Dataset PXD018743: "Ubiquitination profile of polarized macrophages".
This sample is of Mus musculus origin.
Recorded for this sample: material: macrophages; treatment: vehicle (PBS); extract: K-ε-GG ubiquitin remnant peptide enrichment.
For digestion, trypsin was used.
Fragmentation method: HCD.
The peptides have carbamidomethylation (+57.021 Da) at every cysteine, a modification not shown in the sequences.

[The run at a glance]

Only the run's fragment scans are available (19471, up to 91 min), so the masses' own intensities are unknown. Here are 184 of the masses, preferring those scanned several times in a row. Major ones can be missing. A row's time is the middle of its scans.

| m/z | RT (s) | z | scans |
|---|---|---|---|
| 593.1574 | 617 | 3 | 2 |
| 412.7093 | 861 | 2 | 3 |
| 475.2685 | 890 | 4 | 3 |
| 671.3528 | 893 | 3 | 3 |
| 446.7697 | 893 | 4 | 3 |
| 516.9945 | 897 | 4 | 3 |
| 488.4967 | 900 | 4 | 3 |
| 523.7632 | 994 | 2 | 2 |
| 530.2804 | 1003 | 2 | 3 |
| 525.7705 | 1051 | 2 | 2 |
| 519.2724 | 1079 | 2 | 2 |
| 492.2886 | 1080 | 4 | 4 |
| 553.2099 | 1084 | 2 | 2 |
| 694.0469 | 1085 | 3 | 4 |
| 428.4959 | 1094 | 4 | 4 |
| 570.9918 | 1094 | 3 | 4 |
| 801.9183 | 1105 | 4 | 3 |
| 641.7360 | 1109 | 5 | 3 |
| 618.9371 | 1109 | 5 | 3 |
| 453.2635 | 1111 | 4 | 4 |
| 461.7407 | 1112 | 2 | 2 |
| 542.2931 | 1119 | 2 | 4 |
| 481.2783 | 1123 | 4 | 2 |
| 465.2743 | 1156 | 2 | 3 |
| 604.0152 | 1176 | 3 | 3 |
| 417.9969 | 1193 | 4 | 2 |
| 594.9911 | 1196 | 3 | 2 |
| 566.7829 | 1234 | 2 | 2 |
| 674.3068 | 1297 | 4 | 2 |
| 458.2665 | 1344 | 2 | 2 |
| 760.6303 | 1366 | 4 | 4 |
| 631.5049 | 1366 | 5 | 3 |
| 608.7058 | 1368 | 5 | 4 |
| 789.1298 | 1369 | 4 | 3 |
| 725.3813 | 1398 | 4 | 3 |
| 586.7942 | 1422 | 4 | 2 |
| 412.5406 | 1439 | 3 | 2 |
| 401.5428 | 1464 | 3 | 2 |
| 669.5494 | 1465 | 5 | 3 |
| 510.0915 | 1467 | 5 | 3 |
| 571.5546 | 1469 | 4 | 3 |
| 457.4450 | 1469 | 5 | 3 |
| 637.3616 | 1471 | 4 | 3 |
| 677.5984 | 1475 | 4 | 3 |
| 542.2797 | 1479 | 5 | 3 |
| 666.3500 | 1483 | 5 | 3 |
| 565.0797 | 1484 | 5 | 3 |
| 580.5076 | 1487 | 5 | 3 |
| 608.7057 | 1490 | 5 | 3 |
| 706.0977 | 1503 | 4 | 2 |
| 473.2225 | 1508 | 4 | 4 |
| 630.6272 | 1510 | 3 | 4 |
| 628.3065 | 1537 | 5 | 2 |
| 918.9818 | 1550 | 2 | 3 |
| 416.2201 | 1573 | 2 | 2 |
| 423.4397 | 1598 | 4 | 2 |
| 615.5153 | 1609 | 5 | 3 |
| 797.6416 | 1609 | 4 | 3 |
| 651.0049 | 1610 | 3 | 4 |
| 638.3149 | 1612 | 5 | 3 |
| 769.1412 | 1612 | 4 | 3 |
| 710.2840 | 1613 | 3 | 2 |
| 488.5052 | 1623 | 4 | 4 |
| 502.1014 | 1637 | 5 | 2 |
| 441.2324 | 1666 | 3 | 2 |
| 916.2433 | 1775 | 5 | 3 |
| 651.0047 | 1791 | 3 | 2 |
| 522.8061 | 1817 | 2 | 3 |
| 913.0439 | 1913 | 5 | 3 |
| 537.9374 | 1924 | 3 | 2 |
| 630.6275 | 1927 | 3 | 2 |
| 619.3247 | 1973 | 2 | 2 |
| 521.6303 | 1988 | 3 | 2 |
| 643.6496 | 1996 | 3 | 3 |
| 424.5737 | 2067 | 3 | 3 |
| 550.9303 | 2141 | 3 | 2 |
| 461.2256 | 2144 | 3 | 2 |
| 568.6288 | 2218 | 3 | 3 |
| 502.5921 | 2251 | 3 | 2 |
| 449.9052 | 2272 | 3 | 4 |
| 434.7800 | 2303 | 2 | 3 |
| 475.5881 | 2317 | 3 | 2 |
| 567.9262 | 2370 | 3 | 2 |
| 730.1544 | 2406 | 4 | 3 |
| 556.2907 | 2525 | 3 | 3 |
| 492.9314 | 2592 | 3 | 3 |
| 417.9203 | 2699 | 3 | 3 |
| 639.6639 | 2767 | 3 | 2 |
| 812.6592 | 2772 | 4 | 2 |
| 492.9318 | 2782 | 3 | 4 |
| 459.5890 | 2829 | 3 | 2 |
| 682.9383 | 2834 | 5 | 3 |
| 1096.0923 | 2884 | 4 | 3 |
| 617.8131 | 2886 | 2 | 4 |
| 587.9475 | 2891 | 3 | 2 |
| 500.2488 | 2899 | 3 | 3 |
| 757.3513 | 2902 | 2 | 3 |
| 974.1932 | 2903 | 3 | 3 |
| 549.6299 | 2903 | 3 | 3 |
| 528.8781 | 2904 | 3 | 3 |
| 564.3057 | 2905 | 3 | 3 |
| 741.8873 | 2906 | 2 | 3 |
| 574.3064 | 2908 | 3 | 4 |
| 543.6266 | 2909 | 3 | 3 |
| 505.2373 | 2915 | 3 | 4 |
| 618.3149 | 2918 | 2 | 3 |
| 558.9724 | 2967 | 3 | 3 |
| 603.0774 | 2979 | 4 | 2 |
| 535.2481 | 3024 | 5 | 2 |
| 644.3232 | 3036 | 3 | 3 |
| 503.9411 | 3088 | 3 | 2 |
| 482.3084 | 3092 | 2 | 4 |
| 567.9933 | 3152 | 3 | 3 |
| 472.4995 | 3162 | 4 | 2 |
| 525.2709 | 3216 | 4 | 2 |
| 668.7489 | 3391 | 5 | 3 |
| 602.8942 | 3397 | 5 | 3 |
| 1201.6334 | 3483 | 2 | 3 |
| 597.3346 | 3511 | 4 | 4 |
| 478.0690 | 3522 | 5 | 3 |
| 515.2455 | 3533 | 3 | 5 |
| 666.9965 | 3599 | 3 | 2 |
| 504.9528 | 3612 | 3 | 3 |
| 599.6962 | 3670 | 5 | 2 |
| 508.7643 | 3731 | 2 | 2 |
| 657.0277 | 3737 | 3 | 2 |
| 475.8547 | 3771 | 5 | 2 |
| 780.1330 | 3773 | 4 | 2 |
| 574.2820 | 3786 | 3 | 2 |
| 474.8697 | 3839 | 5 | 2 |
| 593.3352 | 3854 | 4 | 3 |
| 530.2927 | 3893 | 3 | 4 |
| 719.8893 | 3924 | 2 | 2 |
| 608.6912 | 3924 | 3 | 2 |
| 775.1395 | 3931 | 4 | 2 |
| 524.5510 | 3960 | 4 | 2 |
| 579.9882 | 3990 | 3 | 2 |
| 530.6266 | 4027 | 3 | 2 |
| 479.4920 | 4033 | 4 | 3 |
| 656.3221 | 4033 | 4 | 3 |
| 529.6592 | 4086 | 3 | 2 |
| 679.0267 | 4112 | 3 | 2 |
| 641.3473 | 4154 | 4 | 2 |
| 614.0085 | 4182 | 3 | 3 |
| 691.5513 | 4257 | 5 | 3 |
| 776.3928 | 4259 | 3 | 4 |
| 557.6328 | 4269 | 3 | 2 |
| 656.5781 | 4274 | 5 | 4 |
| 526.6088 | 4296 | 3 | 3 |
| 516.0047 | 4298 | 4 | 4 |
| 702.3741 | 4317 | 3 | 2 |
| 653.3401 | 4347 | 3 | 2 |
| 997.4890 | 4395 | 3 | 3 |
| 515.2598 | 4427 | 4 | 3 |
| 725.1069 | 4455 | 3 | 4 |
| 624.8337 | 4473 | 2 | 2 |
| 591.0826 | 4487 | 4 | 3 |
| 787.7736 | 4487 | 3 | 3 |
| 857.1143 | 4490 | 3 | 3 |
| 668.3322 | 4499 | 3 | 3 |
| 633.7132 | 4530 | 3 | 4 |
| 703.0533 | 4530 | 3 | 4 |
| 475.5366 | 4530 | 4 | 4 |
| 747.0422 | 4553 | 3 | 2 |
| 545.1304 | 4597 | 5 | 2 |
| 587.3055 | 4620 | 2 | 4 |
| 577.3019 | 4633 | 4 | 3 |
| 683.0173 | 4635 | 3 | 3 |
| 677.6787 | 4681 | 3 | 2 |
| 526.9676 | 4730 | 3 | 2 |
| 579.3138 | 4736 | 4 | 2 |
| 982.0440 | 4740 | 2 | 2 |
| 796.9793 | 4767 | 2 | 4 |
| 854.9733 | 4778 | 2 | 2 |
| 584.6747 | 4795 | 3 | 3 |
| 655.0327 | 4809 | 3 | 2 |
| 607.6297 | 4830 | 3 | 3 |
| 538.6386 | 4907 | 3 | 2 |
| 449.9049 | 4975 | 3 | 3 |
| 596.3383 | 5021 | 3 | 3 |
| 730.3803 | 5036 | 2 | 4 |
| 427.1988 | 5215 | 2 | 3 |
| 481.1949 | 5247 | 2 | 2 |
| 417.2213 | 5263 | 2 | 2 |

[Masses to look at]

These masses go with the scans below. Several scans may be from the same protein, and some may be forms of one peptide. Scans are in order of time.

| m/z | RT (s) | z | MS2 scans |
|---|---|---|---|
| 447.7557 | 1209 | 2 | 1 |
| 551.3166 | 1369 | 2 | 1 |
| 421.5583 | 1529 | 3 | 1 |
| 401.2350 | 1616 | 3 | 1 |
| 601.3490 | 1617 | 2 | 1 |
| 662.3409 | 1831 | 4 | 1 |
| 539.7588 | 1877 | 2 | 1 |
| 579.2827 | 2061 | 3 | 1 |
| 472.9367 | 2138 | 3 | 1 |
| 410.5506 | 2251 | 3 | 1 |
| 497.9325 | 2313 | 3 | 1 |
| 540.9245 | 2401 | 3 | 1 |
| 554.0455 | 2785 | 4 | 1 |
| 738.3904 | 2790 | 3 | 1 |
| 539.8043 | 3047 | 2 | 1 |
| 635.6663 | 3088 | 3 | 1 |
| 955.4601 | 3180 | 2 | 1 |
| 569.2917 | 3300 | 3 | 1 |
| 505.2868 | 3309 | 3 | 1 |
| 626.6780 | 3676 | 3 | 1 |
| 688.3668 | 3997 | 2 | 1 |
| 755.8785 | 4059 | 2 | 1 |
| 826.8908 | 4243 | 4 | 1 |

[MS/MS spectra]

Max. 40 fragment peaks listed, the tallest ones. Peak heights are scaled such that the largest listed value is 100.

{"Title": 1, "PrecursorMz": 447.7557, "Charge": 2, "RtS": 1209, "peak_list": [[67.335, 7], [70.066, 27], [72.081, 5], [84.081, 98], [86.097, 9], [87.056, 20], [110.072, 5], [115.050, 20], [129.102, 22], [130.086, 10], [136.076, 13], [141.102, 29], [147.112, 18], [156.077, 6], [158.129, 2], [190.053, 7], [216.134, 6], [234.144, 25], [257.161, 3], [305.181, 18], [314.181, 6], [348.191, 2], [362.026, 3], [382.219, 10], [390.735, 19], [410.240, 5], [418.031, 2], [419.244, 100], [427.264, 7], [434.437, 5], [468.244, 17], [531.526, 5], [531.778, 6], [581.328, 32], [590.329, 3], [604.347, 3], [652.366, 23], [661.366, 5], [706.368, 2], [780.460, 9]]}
Peptide call: K[GG]ALYASK - 0.99
Source protein: 6-phosphogluconate dehydrogenase, decarboxylating (Pgd, Q9DCD0)
Labelled peaks: y1 = 147.112 | y2 = 234.144 | y3 = 305.181 | y4 = 468.244 | y5 = 581.328 | y6 = 652.366 | b2 = 314.181 | b3 = 427.264 | b4 = 590.329 | b5 = 661.366 | y1-H2O = 129.102 | y1-NH3 = 130.086 | y2-H2O = 216.134 | b3-NH3 = 410.240 | ALY internal = 348.191 | imm(K-NH3) = 84.081 | imm(L/I) = 86.097 | imm(Y) = 136.076

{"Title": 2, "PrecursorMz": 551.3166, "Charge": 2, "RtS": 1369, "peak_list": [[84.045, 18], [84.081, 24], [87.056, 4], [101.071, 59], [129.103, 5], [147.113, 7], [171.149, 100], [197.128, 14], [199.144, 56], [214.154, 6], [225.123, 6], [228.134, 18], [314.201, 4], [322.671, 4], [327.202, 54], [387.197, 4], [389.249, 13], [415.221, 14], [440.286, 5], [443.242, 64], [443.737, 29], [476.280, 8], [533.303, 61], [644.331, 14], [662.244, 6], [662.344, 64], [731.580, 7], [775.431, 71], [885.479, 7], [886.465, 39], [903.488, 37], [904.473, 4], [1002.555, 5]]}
Peptide call: VVQLEGSK[GG]K - 0.99
Source protein: 6-phosphogluconate dehydrogenase, decarboxylating (Pgd, Q9DCD0)
Labelled peaks: y1 = 147.113 | y2 = 389.249 | y3 = 476.280 | y4 = 533.303 | y5 = 662.344 | y6 = 775.431 | y7 = 903.488 | y8 = 1002.555 | b2 = 199.144 | b3 = 327.202 | b4 = 440.286 | y1-H2O = 129.103 | y5-H2O = 644.331 | y5-H2O^2 = 322.671 | y7-H2O = 885.479 | y7-NH3 = 886.465 | y7-H2O^2 = 443.242 | y7-NH3^2 = 443.737 | a2 = 171.149 | VQ internal = 228.134 | GSK[GG] internal = 387.197 | imm(E-H2O) = 84.045 | imm(K-NH3) = 84.081 | imm(Q) = 101.071

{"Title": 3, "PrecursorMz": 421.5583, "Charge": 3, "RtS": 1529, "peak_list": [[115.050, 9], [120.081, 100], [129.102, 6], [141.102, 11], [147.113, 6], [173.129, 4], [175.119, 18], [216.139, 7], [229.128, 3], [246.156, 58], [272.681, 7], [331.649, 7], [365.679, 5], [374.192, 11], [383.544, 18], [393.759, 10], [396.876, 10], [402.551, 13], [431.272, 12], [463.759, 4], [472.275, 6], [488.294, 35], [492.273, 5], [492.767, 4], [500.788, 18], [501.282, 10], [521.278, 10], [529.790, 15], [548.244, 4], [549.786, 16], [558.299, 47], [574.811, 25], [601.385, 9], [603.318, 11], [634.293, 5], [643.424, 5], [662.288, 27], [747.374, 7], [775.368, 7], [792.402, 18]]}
Peptide call: FDRENLK[GG]AR - 0.99
Source protein: Protein artemis (Dclre1c, Q8K4J0)
Labelled peaks: y1 = 175.119 | y2 = 246.156 | y3 = 488.294 | y7^2 = 500.788 | y8^2 = 558.299 | b4 = 548.244 | b5 = 662.288 | b5^2 = 331.649 | b6 = 775.368 | y2-NH3 = 229.128 | y7-NH3^2 = 492.273 | y8-NH3^2 = 549.786 | a5 = 634.293 | a6 = 747.374 | imm(F) = 120.081

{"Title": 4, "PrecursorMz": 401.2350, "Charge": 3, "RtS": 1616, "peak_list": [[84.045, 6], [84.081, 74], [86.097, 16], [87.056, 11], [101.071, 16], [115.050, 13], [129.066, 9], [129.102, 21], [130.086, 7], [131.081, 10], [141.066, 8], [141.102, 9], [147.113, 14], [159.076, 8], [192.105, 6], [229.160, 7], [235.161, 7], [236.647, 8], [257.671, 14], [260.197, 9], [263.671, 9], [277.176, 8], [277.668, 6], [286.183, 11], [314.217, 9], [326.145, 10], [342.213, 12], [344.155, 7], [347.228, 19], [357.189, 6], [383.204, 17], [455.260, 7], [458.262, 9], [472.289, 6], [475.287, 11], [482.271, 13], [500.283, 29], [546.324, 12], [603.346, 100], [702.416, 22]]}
Peptide call: GTK[GG]VVGAQSLK - 0.99
Source protein: 6-phosphogluconate dehydrogenase, decarboxylating (Pgd, Q9DCD0)
Labelled peaks: y1 = 147.113 | y2 = 260.197 | y3 = 347.228 | y4 = 475.287 | y5 = 546.324 | y6 = 603.346 | y7 = 702.416 | b2 = 159.076 | b4 = 500.283 | y1-H2O = 129.102 | y1-NH3 = 130.086 | y4-NH3 = 458.262 | b2-H2O = 141.066 | b3-H2O = 383.204 | b3-H2O^2 = 192.105 | b4-H2O = 482.271 | a2 = 131.081 | a4 = 472.289 | GA internal = 129.066 | K[GG]V-CO internal = 314.217 | K[GG]V internal = 342.213 | GAQS internal = 344.155 | imm(Q-NH3) = 84.045 | imm(K-NH3) = 84.081 | imm(L/I) = 86.097 | imm(Q) = 101.071

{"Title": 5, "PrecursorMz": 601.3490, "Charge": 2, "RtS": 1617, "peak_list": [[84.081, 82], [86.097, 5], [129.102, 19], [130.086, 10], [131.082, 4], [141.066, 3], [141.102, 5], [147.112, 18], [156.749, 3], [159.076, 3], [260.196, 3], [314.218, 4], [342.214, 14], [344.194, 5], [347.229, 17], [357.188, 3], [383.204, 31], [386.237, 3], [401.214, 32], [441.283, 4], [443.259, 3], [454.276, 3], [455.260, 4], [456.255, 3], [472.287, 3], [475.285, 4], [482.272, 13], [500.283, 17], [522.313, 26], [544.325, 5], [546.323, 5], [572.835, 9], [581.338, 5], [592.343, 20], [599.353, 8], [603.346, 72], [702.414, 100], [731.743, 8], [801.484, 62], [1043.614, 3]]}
Same neutral mass as scan 4, at another charge and at about the same time. Recurring here: that scan's b4, y1, y2, y3, y4, y5, y6 and y7.
Peptide call: GTK[GG]VVGAQSLK - 0.99
Source protein: 6-phosphogluconate dehydrogenase, decarboxylating (Pgd, Q9DCD0)
Labelled peaks: y1 = 147.112 | y2 = 260.196 | y3 = 347.229 | y4 = 475.285 | y5 = 546.323 | y6 = 603.346 | y7 = 702.414 | y8 = 801.484 | y9 = 1043.614 | y9^2 = 522.313 | y10^2 = 572.835 | b2 = 159.076 | b3 = 401.214 | b4 = 500.283 | b5 = 599.353 | y1-H2O = 129.102 | y1-NH3 = 130.086 | b2-H2O = 141.066 | b3-H2O = 383.204 | b4-H2O = 482.272 | b5-H2O = 581.338 | a2 = 131.082 | a4 = 472.287 | p-H2O^2 = 592.343 | K[GG]V-CO internal = 314.218 | K[GG]V internal = 342.214 | TK[GG] internal = 344.194 | K[GG]VV internal = 441.283 | TK[GG]V internal = 443.259 | imm(K-NH3) = 84.081 | imm(L/I) = 86.097

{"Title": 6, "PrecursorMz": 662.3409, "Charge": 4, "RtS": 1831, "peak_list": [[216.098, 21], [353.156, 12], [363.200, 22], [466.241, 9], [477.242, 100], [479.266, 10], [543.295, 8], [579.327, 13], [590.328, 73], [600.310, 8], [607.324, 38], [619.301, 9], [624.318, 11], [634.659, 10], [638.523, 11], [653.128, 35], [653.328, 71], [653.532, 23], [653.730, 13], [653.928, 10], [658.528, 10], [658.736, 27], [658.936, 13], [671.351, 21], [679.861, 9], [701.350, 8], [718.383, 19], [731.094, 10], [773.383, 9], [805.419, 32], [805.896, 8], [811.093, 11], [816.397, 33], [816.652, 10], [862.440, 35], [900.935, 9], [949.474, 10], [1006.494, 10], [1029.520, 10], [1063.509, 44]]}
Peptide call: SQHLLHLQQQQK[GG]GGSGSQINSTR - 0.99
Source protein: mRNA decay activator protein ZFP36L2 (Zfp36l2, P23949)
Labelled peaks: y3 = 363.200 | y4 = 477.242 | y5 = 590.328 | y6 = 718.383 | y7 = 805.419 | y8 = 862.440 | y9 = 949.474 | y10 = 1006.494 | y11 = 1063.509 | y12^2 = 653.328 | y21^3 = 811.093 | b2 = 216.098 | b3 = 353.156 | b4 = 466.241 | b5 = 579.327 | b8^2 = 479.266 | b9^2 = 543.295 | b10^2 = 607.324 | b11^2 = 671.351 | y6-NH3 = 701.350 | y16-NH3^2 = 900.935

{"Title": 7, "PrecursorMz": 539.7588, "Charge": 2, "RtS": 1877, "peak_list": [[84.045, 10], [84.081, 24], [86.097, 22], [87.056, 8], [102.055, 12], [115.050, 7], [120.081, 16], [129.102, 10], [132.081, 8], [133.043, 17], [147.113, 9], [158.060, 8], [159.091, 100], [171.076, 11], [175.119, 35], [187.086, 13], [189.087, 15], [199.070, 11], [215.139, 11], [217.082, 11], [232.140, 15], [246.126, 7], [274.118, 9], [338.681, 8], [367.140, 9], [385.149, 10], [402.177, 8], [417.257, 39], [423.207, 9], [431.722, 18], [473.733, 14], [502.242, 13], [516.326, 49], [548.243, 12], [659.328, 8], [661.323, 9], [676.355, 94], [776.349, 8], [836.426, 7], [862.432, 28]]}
Peptide call: ESWCVK[GG]R - 0.99
Source protein: Tripartite motif-containing protein 14 (Trim14, Q8BVW3)
Labelled peaks: y1 = 175.119 | y2 = 417.257 | y3 = 516.326 | y4 = 676.355 | y4^2 = 338.681 | y5 = 862.432 | y5^2 = 431.722 | b2 = 217.082 | y4-NH3 = 659.328 | y5-NH3^2 = 423.207 | b2-H2O = 199.070 | b3-H2O = 385.149 | a1 = 102.055 | a2 = 189.087 | SW-CO internal = 246.126 | SW internal = 274.118 | CVK[GG] internal = 502.242 | imm(E-H2O) = 84.045 | imm(C(cam)) = 133.043 | imm(W) = 159.091

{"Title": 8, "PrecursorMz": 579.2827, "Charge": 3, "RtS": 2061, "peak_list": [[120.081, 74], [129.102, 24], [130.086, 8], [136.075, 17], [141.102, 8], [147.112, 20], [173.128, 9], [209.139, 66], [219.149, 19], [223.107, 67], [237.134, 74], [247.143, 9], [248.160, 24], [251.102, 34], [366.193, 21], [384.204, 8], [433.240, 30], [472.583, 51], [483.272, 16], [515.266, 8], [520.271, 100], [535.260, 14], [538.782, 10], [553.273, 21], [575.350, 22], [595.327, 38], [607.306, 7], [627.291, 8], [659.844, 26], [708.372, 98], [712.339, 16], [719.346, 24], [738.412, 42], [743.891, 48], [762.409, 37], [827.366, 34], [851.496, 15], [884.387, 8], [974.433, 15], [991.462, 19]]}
Peptide call: HVFVGGDDFK[GG]SGQTK - 0.99
Source protein: Inositol-3-phosphate synthase 1 (Isyna1, Q9JHU9)
Labelled peaks: y1 = 147.112 | y2 = 248.160 | y4 = 433.240 | y5 = 520.271 | y6 = 762.409 | y11^2 = 627.291 | b2 = 237.134 | b3 = 384.204 | b4 = 483.272 | b7 = 712.339 | b8 = 827.366 | b9 = 974.433 | y1-H2O = 129.102 | y1-NH3 = 130.086 | b3-H2O = 366.193 | a2 = 209.139 | VF-CO internal = 219.149 | VF internal = 247.143 | imm(F) = 120.081

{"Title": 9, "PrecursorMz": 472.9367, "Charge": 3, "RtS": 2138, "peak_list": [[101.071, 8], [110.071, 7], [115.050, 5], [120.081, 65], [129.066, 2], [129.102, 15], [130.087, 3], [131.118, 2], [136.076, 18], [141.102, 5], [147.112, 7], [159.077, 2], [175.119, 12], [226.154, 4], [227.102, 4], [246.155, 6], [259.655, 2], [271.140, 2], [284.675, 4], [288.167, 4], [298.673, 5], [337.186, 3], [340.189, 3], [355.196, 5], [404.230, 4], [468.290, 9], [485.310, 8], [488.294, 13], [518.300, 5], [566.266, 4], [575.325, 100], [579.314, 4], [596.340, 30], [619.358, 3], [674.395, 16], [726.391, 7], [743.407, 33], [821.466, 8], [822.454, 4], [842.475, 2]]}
Peptide call: KPELQFVSK[GG]AR - 0.99
Source protein: BTB/POZ domain-containing protein 3 (Btbd3, P58545)
Labelled peaks: y1 = 175.119 | y2 = 246.155 | y3 = 488.294 | y4 = 575.325 | y4^2 = 288.167 | y5 = 674.395 | y6 = 821.466 | b2 = 226.154 | b3 = 355.196 | b5 = 596.340 | b5^2 = 298.673 | b6 = 743.407 | b7 = 842.475 | b3-H2O = 337.186 | b5-NH3 = 579.314 | PE internal = 227.102 | PEL internal = 340.189 | imm(Q) = 101.071 | imm(F) = 120.081

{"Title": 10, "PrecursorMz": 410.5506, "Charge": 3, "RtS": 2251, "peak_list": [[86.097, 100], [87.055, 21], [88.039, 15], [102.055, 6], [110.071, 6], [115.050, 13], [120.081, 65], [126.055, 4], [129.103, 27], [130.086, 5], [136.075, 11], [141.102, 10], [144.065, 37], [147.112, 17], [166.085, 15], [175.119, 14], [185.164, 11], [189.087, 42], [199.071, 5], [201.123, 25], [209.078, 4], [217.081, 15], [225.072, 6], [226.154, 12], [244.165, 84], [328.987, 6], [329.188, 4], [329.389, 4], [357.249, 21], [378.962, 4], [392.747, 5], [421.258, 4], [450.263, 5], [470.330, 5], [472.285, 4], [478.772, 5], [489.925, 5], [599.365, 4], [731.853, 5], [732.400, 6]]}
Peptide call: DTDGK[GG]ELLPK - 0.99
Source protein: 6-phosphogluconate dehydrogenase, decarboxylating (Pgd, Q9DCD0)
Labelled peaks: y1 = 147.112 | y2 = 244.165 | y3 = 357.249 | y4 = 470.330 | y5 = 599.365 | y6^2 = 421.258 | b2 = 217.081 | y1-H2O = 129.103 | y1-NH3 = 130.086 | y2-H2O = 226.154 | b2-H2O = 199.071 | a1 = 88.039 | a2 = 189.087 | imm(L/I) = 86.097 | imm(E) = 102.055

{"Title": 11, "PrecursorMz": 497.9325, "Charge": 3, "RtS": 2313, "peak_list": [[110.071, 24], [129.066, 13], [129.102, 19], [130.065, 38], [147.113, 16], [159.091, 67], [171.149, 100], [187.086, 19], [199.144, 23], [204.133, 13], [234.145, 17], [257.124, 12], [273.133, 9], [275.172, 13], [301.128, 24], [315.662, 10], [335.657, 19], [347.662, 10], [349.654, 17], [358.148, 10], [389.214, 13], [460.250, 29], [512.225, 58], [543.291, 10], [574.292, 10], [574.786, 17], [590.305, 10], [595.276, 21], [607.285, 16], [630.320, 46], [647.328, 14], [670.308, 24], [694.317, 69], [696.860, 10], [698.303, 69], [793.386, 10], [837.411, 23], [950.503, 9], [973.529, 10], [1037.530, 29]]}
Peptide call: VVGAQSLK[GG]DM[Oxidation]VSK - 0.99
Source protein: 6-phosphogluconate dehydrogenase, decarboxylating (Pgd, Q9DCD0)
Labelled peaks: y1 = 147.113 | y2 = 234.145 | y5 = 595.276 | y6 = 837.411 | y7 = 950.503 | y8 = 1037.530 | y11^2 = 647.328 | y12^2 = 696.860 | b2 = 199.144 | y1-H2O = 129.102 | y8-CH4SO = 973.529 | y9-H2O^2 = 574.292 | y9-NH3^2 = 574.786 | a2 = 171.149 | GAQ internal = 257.124
Likely co-fragmented peptide: HYGPGWVSM[Oxidation]ANAGK, 3+, precursor 497.57. Ions: y2 = 204.133 | y3 = 275.172 | b2 = 301.128 | b3 = 358.148 | y4 = 389.214 | y5 = 460.250 | b5 = 512.225 | y6 = 607.285 | y7 = 694.317 | b6 = 698.303 | y8 = 793.386

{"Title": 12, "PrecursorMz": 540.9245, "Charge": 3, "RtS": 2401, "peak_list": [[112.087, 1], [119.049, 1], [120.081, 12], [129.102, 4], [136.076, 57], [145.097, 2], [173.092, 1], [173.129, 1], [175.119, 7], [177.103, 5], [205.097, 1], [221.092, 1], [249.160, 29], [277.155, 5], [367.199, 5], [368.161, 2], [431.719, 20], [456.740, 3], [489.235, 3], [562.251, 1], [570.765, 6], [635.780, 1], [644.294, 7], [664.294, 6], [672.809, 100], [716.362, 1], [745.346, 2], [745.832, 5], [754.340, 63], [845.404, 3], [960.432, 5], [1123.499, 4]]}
Peptide call: IYGFYDECK[GG]RR - 0.99
Source protein: Serine/threonine-protein phosphatase PP1-alpha catalytic subunit (Ppp1ca, P62137) (or a close relative)
Labelled peaks: y1 = 175.119 | y4^2 = 367.199 | y5^2 = 431.719 | y6^2 = 489.235 | y7^2 = 570.765 | y8^2 = 644.294 | y9^2 = 672.809 | y10^2 = 754.340 | b2 = 277.155 | y4-NH3 = 716.362 | y5-NH3 = 845.404 | y6-NH3 = 960.432 | y7-NH3 = 1123.499 | y7-NH3^2 = 562.251 | y8-NH3^2 = 635.780 | y9-NH3^2 = 664.294 | y10-H2O^2 = 745.346 | y10-NH3^2 = 745.832 | a2 = 249.160 | GF-CO internal = 177.103 | GF internal = 205.097 | YG internal = 221.092 | YGF internal = 368.161 | imm(R-NH3) = 112.087 | imm(F) = 120.081 | imm(Y) = 136.076

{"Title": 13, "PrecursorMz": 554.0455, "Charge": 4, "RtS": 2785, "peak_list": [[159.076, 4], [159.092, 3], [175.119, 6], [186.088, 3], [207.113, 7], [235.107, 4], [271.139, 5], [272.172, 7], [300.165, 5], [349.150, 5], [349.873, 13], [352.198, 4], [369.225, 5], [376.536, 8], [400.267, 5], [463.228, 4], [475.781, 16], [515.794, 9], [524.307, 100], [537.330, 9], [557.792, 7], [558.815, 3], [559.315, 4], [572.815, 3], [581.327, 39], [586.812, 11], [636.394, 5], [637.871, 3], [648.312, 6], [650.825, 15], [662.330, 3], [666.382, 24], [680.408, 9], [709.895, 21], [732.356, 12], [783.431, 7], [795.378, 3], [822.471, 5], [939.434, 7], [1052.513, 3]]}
Peptide call: GK[GG]YGQFSGLNPGGRPITPPR - 0.99
Source protein: Serine/threonine-protein phosphatase PP1-alpha catalytic subunit (Ppp1ca, P62137)
Labelled peaks: y1 = 175.119 | y2 = 272.172 | y3 = 369.225 | y6 = 680.408 | y9^2 = 475.781 | y10^2 = 524.307 | y10^3 = 349.873 | y11^2 = 581.327 | y12^2 = 637.871 | y13^2 = 666.382 | y14^2 = 709.895 | y15^2 = 783.431 | b2 = 300.165 | b3 = 463.228 | b5 = 648.312 | b6 = 795.378 | b8 = 939.434 | b9 = 1052.513 | y3-NH3 = 352.198 | y10-NH3^2 = 515.794 | y11-NH3^2 = 572.815 | GQ internal = 186.088 | FS-CO internal = 207.113 | FS internal = 235.107 | YGQ internal = 349.150

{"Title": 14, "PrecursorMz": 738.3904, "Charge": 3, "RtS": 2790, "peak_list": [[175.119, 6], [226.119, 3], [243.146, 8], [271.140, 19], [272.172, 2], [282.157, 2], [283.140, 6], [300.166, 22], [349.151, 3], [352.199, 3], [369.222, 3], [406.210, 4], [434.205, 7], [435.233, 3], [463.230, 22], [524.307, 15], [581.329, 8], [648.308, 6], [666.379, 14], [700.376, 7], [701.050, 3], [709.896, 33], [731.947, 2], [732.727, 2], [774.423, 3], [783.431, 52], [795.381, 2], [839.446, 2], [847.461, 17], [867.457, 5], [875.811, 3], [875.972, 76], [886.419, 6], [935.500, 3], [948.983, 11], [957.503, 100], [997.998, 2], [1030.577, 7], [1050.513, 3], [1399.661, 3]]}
The same neutral mass as scan 13, in a different charge state and at about the same time. Recurring here: that scan's y1, y2, y3, y10^2, y11^2, y13^2, y14^2 and y15^2.
Peptide call: GK[GG]YGQFSGLNPGGRPITPPR - 0.99
Source protein: Serine/threonine-protein phosphatase PP1-alpha catalytic subunit (Ppp1ca, P62137)
Labelled peaks: y1 = 175.119 | y2 = 272.172 | y3 = 369.222 | y10^2 = 524.307 | y11^2 = 581.329 | y13^2 = 666.379 | y14^2 = 709.896 | y15^2 = 783.431 | y16^2 = 847.461 | y17^2 = 875.972 | y18^2 = 957.503 | b2 = 300.166 | b3 = 463.230 | b5 = 648.308 | b6 = 795.381 | y3-NH3 = 352.199 | y10-NH3 = 1030.577 | y15-H2O^2 = 774.423 | y17-NH3^2 = 867.457 | y18-NH3^2 = 948.983 | b2-H2O = 282.157 | b2-NH3 = 283.140 | a3 = 435.233 | YGQ internal = 349.151 | K[GG]Y internal = 406.210

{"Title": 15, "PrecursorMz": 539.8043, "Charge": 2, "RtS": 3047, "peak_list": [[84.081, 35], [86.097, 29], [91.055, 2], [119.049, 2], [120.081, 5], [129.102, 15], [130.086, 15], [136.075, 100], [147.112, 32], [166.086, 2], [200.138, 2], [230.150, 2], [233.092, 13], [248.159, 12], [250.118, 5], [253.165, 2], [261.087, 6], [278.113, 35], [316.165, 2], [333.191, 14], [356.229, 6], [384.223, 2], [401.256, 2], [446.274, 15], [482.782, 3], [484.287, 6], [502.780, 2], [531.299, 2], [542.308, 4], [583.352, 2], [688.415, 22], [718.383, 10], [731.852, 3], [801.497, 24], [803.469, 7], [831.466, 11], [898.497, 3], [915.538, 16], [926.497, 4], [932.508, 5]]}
Peptide call: YNIK[GG]LWK - 0.99
Source protein: Serine/threonine-protein phosphatase PP1-alpha catalytic subunit (Ppp1ca, P62137) (or a close relative)
Labelled peaks: y1 = 147.112 | y2 = 333.191 | y3 = 446.274 | y4 = 688.415 | y5 = 801.497 | y5^2 = 401.256 | y6 = 915.538 | b2 = 278.113 | b6 = 932.508 | y1-H2O = 129.102 | y1-NH3 = 130.086 | y2-NH3 = 316.165 | y6-NH3 = 898.497 | b2-NH3 = 261.087 | a2 = 250.118 | p-NH3^2 = 531.299 | IK[GG] internal = 356.229 | K[GG]LW internal = 542.308 | NIK[GG]L internal = 583.352 | imm(K-NH3) = 84.081 | imm(L/I) = 86.097 | imm(Y) = 136.075

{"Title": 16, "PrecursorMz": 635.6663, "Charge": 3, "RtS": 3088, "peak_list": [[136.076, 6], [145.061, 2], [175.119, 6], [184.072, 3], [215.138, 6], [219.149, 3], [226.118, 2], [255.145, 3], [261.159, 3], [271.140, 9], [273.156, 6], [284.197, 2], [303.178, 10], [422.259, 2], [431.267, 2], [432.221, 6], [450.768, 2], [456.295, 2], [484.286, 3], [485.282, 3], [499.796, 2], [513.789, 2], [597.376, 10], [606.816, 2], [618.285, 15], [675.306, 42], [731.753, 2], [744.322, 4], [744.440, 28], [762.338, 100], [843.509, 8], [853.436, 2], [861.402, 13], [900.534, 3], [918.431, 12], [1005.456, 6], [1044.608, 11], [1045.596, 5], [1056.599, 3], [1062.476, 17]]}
Peptide call: AK[GG]GILFVGSGVSGGEEGAR - 0.99
Source protein: 6-phosphogluconate dehydrogenase, decarboxylating (Pgd, Q9DCD0)
Labelled peaks: y1 = 175.119 | y3 = 303.178 | y4 = 432.221 | y6 = 618.285 | y7 = 675.306 | y8 = 762.338 | y9 = 861.402 | y10 = 918.431 | y11 = 1005.456 | y12 = 1062.476 | b4 = 484.286 | b5 = 597.376 | b6 = 744.440 | b7 = 843.509 | b7^2 = 422.259 | b8 = 900.534 | b8^2 = 450.768 | y8-H2O = 744.322 | b9-H2O^2 = 485.282 | b10-H2O^2 = 513.789 | a4 = 456.295 | GS internal = 145.061 | LF internal = 261.159 | GIL internal = 284.197 | GILF internal = 431.267

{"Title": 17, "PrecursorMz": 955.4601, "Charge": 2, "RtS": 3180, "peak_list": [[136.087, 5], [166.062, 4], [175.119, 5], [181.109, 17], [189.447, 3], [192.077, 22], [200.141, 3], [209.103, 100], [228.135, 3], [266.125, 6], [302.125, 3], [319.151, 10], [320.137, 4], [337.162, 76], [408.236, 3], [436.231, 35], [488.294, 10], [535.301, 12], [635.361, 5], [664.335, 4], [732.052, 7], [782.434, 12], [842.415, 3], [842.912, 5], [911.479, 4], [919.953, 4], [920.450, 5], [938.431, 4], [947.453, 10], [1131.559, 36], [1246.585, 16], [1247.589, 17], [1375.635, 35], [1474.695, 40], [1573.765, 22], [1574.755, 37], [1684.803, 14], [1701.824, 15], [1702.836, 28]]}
Peptide call: AHQVVEDGYEFFAK[GG]R - 0.99
Source protein: Serine/threonine-protein phosphatase PP1-alpha catalytic subunit (Ppp1ca, P62137) (or a close relative)
Labelled peaks: y1 = 175.119 | y3 = 488.294 | y4 = 635.361 | y5 = 782.434 | y6 = 911.479 | y8 = 1131.559 | y9 = 1246.585 | y10 = 1375.635 | y11 = 1474.695 | y12 = 1573.765 | y13 = 1701.824 | y14^2 = 919.953 | b2 = 209.103 | b3 = 337.162 | b4 = 436.231 | b5 = 535.301 | b6 = 664.335 | y13-NH3 = 1684.803 | y13-H2O^2 = 842.415 | b3-H2O = 319.151 | b3-NH3 = 320.137 | a2 = 181.109 | a4 = 408.236 | QV-CO internal = 200.141 | QV internal = 228.135 | HQ internal = 266.125 | y13-H2O^2 isotope = 842.912 | y14^2 isotope = 920.450 | y9 isotope = 1247.589 | y12 isotope = 1574.755 | y13 isotope = 1702.836

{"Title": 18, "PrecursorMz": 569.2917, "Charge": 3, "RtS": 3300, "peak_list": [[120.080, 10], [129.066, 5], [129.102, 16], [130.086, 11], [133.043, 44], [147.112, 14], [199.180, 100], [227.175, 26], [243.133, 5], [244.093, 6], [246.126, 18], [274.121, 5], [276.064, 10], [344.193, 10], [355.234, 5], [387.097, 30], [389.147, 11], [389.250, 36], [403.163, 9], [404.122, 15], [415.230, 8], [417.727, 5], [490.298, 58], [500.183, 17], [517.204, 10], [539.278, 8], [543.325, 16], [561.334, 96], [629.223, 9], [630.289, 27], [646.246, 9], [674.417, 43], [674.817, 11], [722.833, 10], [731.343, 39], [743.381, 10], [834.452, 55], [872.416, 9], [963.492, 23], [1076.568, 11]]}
Peptide call: LIQDCLECLATK[GG]K - 0.99
Source protein: Tripartite motif-containing protein 14 (Trim14, Q8BVW3)
Labelled peaks: y1 = 147.112 | y2 = 389.250 | y3 = 490.298 | y4 = 561.334 | y5 = 674.417 | y6 = 834.452 | y6^2 = 417.727 | y7 = 963.492 | y8 = 1076.568 | b2 = 227.175 | b3 = 355.234 | b5 = 630.289 | b6 = 743.381 | b7 = 872.416 | y1-H2O = 129.102 | y1-NH3 = 130.086 | y4-H2O = 543.325 | y11-H2O^2 = 731.343 | a2 = 199.180 | LE internal = 243.133 | QD internal = 244.093 | CL-CO internal = 246.126 | CL internal = 274.121 | DC internal = 276.064 | TK[GG] internal = 344.193 | DCL internal = 389.147 | CLE internal = 403.163 | QDC internal = 404.122 | ATK[GG] internal = 415.230 | IQDC internal = 517.204 | imm(C(cam)) = 133.043

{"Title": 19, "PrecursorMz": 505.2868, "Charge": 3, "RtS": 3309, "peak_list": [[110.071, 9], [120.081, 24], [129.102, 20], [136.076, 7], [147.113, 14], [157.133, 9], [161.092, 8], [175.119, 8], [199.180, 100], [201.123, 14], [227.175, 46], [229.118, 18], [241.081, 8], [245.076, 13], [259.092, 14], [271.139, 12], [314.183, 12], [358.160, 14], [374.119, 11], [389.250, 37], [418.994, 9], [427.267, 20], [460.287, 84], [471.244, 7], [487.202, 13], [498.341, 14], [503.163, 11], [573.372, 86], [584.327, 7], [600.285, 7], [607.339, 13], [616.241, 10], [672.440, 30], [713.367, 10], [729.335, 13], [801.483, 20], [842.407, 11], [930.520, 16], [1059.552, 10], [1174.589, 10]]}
Peptide call: LLLDEEEVLAK[GG]K - 0.99
Source protein: Tripartite motif-containing protein 14 (Trim14, Q8BVW3)
Labelled peaks: y1 = 147.113 | y2 = 389.250 | y3 = 460.287 | y4 = 573.372 | y5 = 672.440 | y6 = 801.483 | y7 = 930.520 | y8 = 1059.552 | y9 = 1174.589 | b2 = 227.175 | b5 = 584.327 | b6 = 713.367 | b7 = 842.407 | y1-H2O = 129.102 | a2 = 199.180 | LD-CO internal = 201.123 | LD internal = 229.118 | EE-H2O internal = 241.081 | DE internal = 245.076 | EE internal = 259.092 | AK[GG] internal = 314.183 | LDE internal = 358.160 | DEE internal = 374.119 | LAK[GG] internal = 427.267 | LLDE internal = 471.244 | LDEE internal = 487.202 | DEEE internal = 503.163

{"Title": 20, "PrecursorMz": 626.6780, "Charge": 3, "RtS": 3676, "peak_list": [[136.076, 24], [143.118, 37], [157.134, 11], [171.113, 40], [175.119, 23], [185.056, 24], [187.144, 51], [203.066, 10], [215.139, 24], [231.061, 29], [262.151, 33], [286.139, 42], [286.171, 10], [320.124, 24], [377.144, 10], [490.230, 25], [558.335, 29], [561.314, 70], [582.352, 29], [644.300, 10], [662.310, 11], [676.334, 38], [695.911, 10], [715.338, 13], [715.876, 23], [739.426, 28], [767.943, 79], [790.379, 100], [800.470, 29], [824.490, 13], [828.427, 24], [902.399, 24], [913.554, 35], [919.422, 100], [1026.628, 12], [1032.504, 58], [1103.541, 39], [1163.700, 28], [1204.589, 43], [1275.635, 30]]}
Peptide call: DDLGSNIHLLK[GG]GLNVR - 0.99
Source protein: Intermediate filament family orphan 2 (Iffo2, Q8R2V2)
Labelled peaks: y1 = 175.119 | y5 = 558.335 | y6 = 800.470 | y7 = 913.554 | y8 = 1026.628 | y9 = 1163.700 | y9^2 = 582.352 | y11^2 = 695.911 | y12^2 = 739.426 | y13^2 = 767.943 | y14^2 = 824.490 | b2 = 231.061 | a2 = 203.066 | DLG internal = 286.139

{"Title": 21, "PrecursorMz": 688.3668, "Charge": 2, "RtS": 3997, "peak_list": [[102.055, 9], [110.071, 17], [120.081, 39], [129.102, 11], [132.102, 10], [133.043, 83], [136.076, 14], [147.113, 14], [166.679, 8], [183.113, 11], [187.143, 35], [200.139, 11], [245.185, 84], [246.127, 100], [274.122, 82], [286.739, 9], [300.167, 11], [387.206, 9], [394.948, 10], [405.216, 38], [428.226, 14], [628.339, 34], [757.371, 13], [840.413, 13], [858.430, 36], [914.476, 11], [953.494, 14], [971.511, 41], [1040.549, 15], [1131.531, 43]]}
Peptide call: GK[GG]QSLETICLL - 0.99
Source protein: Serine/threonine-protein phosphatase PP1-alpha catalytic subunit (Ppp1ca, P62137) (or a close relative)
Labelled peaks: y1 = 132.102 | y2 = 245.185 | y3 = 405.216 | b2 = 300.167 | b3 = 428.226 | b5 = 628.339 | b7 = 858.430 | b8 = 971.511 | b9 = 1131.531 | y3-H2O = 387.206 | b7-H2O = 840.413 | b8-H2O = 953.494 | IC-CO internal = 246.127 | IC internal = 274.122 | imm(E) = 102.055 | imm(C(cam)) = 133.043

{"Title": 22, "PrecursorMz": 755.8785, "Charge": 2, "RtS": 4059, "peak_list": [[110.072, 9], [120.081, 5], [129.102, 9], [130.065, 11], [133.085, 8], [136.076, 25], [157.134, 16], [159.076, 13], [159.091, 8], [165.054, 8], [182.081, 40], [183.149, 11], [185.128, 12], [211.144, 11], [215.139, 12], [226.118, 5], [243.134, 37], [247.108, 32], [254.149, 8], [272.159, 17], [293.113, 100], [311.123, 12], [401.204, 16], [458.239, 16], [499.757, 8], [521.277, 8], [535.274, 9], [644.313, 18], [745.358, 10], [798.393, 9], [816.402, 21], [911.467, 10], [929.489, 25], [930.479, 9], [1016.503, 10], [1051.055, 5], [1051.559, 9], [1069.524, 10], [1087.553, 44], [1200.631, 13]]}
Peptide call: GTGK[GG]WTAISALEY - 0.99
Source protein: 6-phosphogluconate dehydrogenase, decarboxylating (Pgd, Q9DCD0)
Labelled peaks: y1 = 182.081 | y2 = 311.123 | b2 = 159.076 | b4 = 458.239 | b5 = 644.313 | b6 = 745.358 | b7 = 816.402 | b8 = 929.489 | b9 = 1016.503 | b10 = 1087.553 | b11 = 1200.631 | y2-H2O = 293.113 | b7-H2O = 798.393 | b8-H2O = 911.467 | b9-H2O^2 = 499.757 | b10-H2O = 1069.524 | b10-H2O^2 = 535.274 | AI-CO internal = 157.134 | AI internal = 185.128 | LE-CO internal = 215.139 | LE internal = 243.134 | AIS-H2O internal = 254.149 | AIS internal = 272.159 | SALE internal = 401.204 | imm(Y) = 136.076 | imm(W) = 159.091

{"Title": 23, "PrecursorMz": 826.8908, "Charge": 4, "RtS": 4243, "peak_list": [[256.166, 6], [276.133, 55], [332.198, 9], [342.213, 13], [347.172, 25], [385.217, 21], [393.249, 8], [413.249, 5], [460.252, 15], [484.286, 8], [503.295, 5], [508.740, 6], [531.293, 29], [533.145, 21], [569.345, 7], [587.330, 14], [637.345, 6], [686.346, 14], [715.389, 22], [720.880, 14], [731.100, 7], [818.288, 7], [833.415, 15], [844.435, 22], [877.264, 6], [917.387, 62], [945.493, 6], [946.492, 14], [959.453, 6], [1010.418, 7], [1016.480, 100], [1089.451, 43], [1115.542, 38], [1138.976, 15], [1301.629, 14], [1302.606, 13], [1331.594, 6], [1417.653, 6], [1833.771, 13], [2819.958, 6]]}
Peptide call: AIFQAIAAK[GG]VGTGEPCCDWVGDEGAGHFVK - 0.99
Source protein: 6-phosphogluconate dehydrogenase, decarboxylating (Pgd, Q9DCD0)
Labelled peaks: y3 = 393.249 | y5 = 587.330 | y7 = 715.389 | y8 = 844.435 | y9 = 959.453 | y10 = 1016.480 | y10^2 = 508.740 | y11 = 1115.542 | y12 = 1301.629 | y16 = 1833.771 | y16^2 = 917.387 | y18^2 = 1010.418 | y20^2 = 1089.451 | y21^2 = 1138.976 | b3 = 332.198 | b4 = 460.252 | b5 = 531.293 | a5 = 503.295 | AIA internal = 256.166 | FQ internal = 276.133 | K[GG]V internal = 342.213 | FQA internal = 347.172 | AAK[GG] internal = 385.217 | AK[GG]V internal = 413.249 | AAK[GG]V internal = 484.286 | PCCD internal = 533.145

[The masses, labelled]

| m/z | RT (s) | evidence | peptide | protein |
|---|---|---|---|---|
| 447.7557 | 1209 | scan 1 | K[GG]ALYASK | Pgd |
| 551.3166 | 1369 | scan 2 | VVQLEGSK[GG]K | Pgd |
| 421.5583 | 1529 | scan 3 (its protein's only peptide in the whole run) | FDRENLK[GG]AR | Dclre1c (rests on one peptide) |
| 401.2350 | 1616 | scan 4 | GTK[GG]VVGAQSLK | Pgd |
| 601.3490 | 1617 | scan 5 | GTK[GG]VVGAQSLK | Pgd |
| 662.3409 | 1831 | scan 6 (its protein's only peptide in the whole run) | SQHLLHLQQQQK[GG]GGSGSQINSTR | Zfp36l2 (rests on one peptide) |
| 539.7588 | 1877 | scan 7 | ESWCVK[GG]R | Trim14 |
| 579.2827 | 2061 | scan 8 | HVFVGGDDFK[GG]SGQTK | Isyna1 |
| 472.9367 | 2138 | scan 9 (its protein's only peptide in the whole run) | KPELQFVSK[GG]AR | Btbd3 (rests on one peptide) |
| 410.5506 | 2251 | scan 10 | DTDGK[GG]ELLPK | Pgd |
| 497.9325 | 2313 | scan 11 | VVGAQSLK[GG]DM[Oxidation]VSK | Pgd |
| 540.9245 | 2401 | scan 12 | IYGFYDECK[GG]RR | Ppp1ca (or a close relative) |
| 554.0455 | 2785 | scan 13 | GK[GG]YGQFSGLNPGGRPITPPR | Ppp1ca |
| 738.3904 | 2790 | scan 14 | GK[GG]YGQFSGLNPGGRPITPPR | Ppp1ca |
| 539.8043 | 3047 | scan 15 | YNIK[GG]LWK | Ppp1ca (or a close relative) |
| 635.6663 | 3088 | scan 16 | AK[GG]GILFVGSGVSGGEEGAR | Pgd |
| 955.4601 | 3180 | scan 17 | AHQVVEDGYEFFAK[GG]R | Ppp1ca (or a close relative) |
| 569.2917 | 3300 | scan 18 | LIQDCLECLATK[GG]K | Trim14 |
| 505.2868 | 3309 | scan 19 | LLLDEEEVLAK[GG]K | Trim14 |
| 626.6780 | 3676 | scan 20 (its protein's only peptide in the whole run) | DDLGSNIHLLK[GG]GLNVR | Iffo2 (rests on one peptide) |
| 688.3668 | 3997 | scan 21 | GK[GG]QSLETICLL | Ppp1ca (or a close relative) |
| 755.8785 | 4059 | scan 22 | GTGK[GG]WTAISALEY | Pgd |
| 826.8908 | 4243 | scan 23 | AIFQAIAAK[GG]VGTGEPCCDWVGDEGAGHFVK | Pgd |

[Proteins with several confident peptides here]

- Scans 1, 2, 4, 5, 10, 11, 16, 22 and 23: 8 peptides of 6-phosphogluconate dehydrogenase, decarboxylating (Pgd, Q9DCD0). These scans cover residues 49-64, 118-136, 155-184, 244-253, 262-274, 309-317 and 325-331 of its 483 residues.
- Scans 7, 18 and 19: 3 peptides of Tripartite motif-containing protein 14 (Trim14, Q8BVW3). These scans cover residues 69-81, 118-129 and 358-364 of its 440 residues.
- Scans 12, 13, 14, 15, 17 and 21: 5 peptides of Serine/threonine-protein phosphatase PP1-alpha catalytic subunit (Ppp1ca, P62137). These scans cover residues 97-107, 133-150, 247-261 and 304-323 of its 330 residues. 4 of the peptides could also come from a close relative.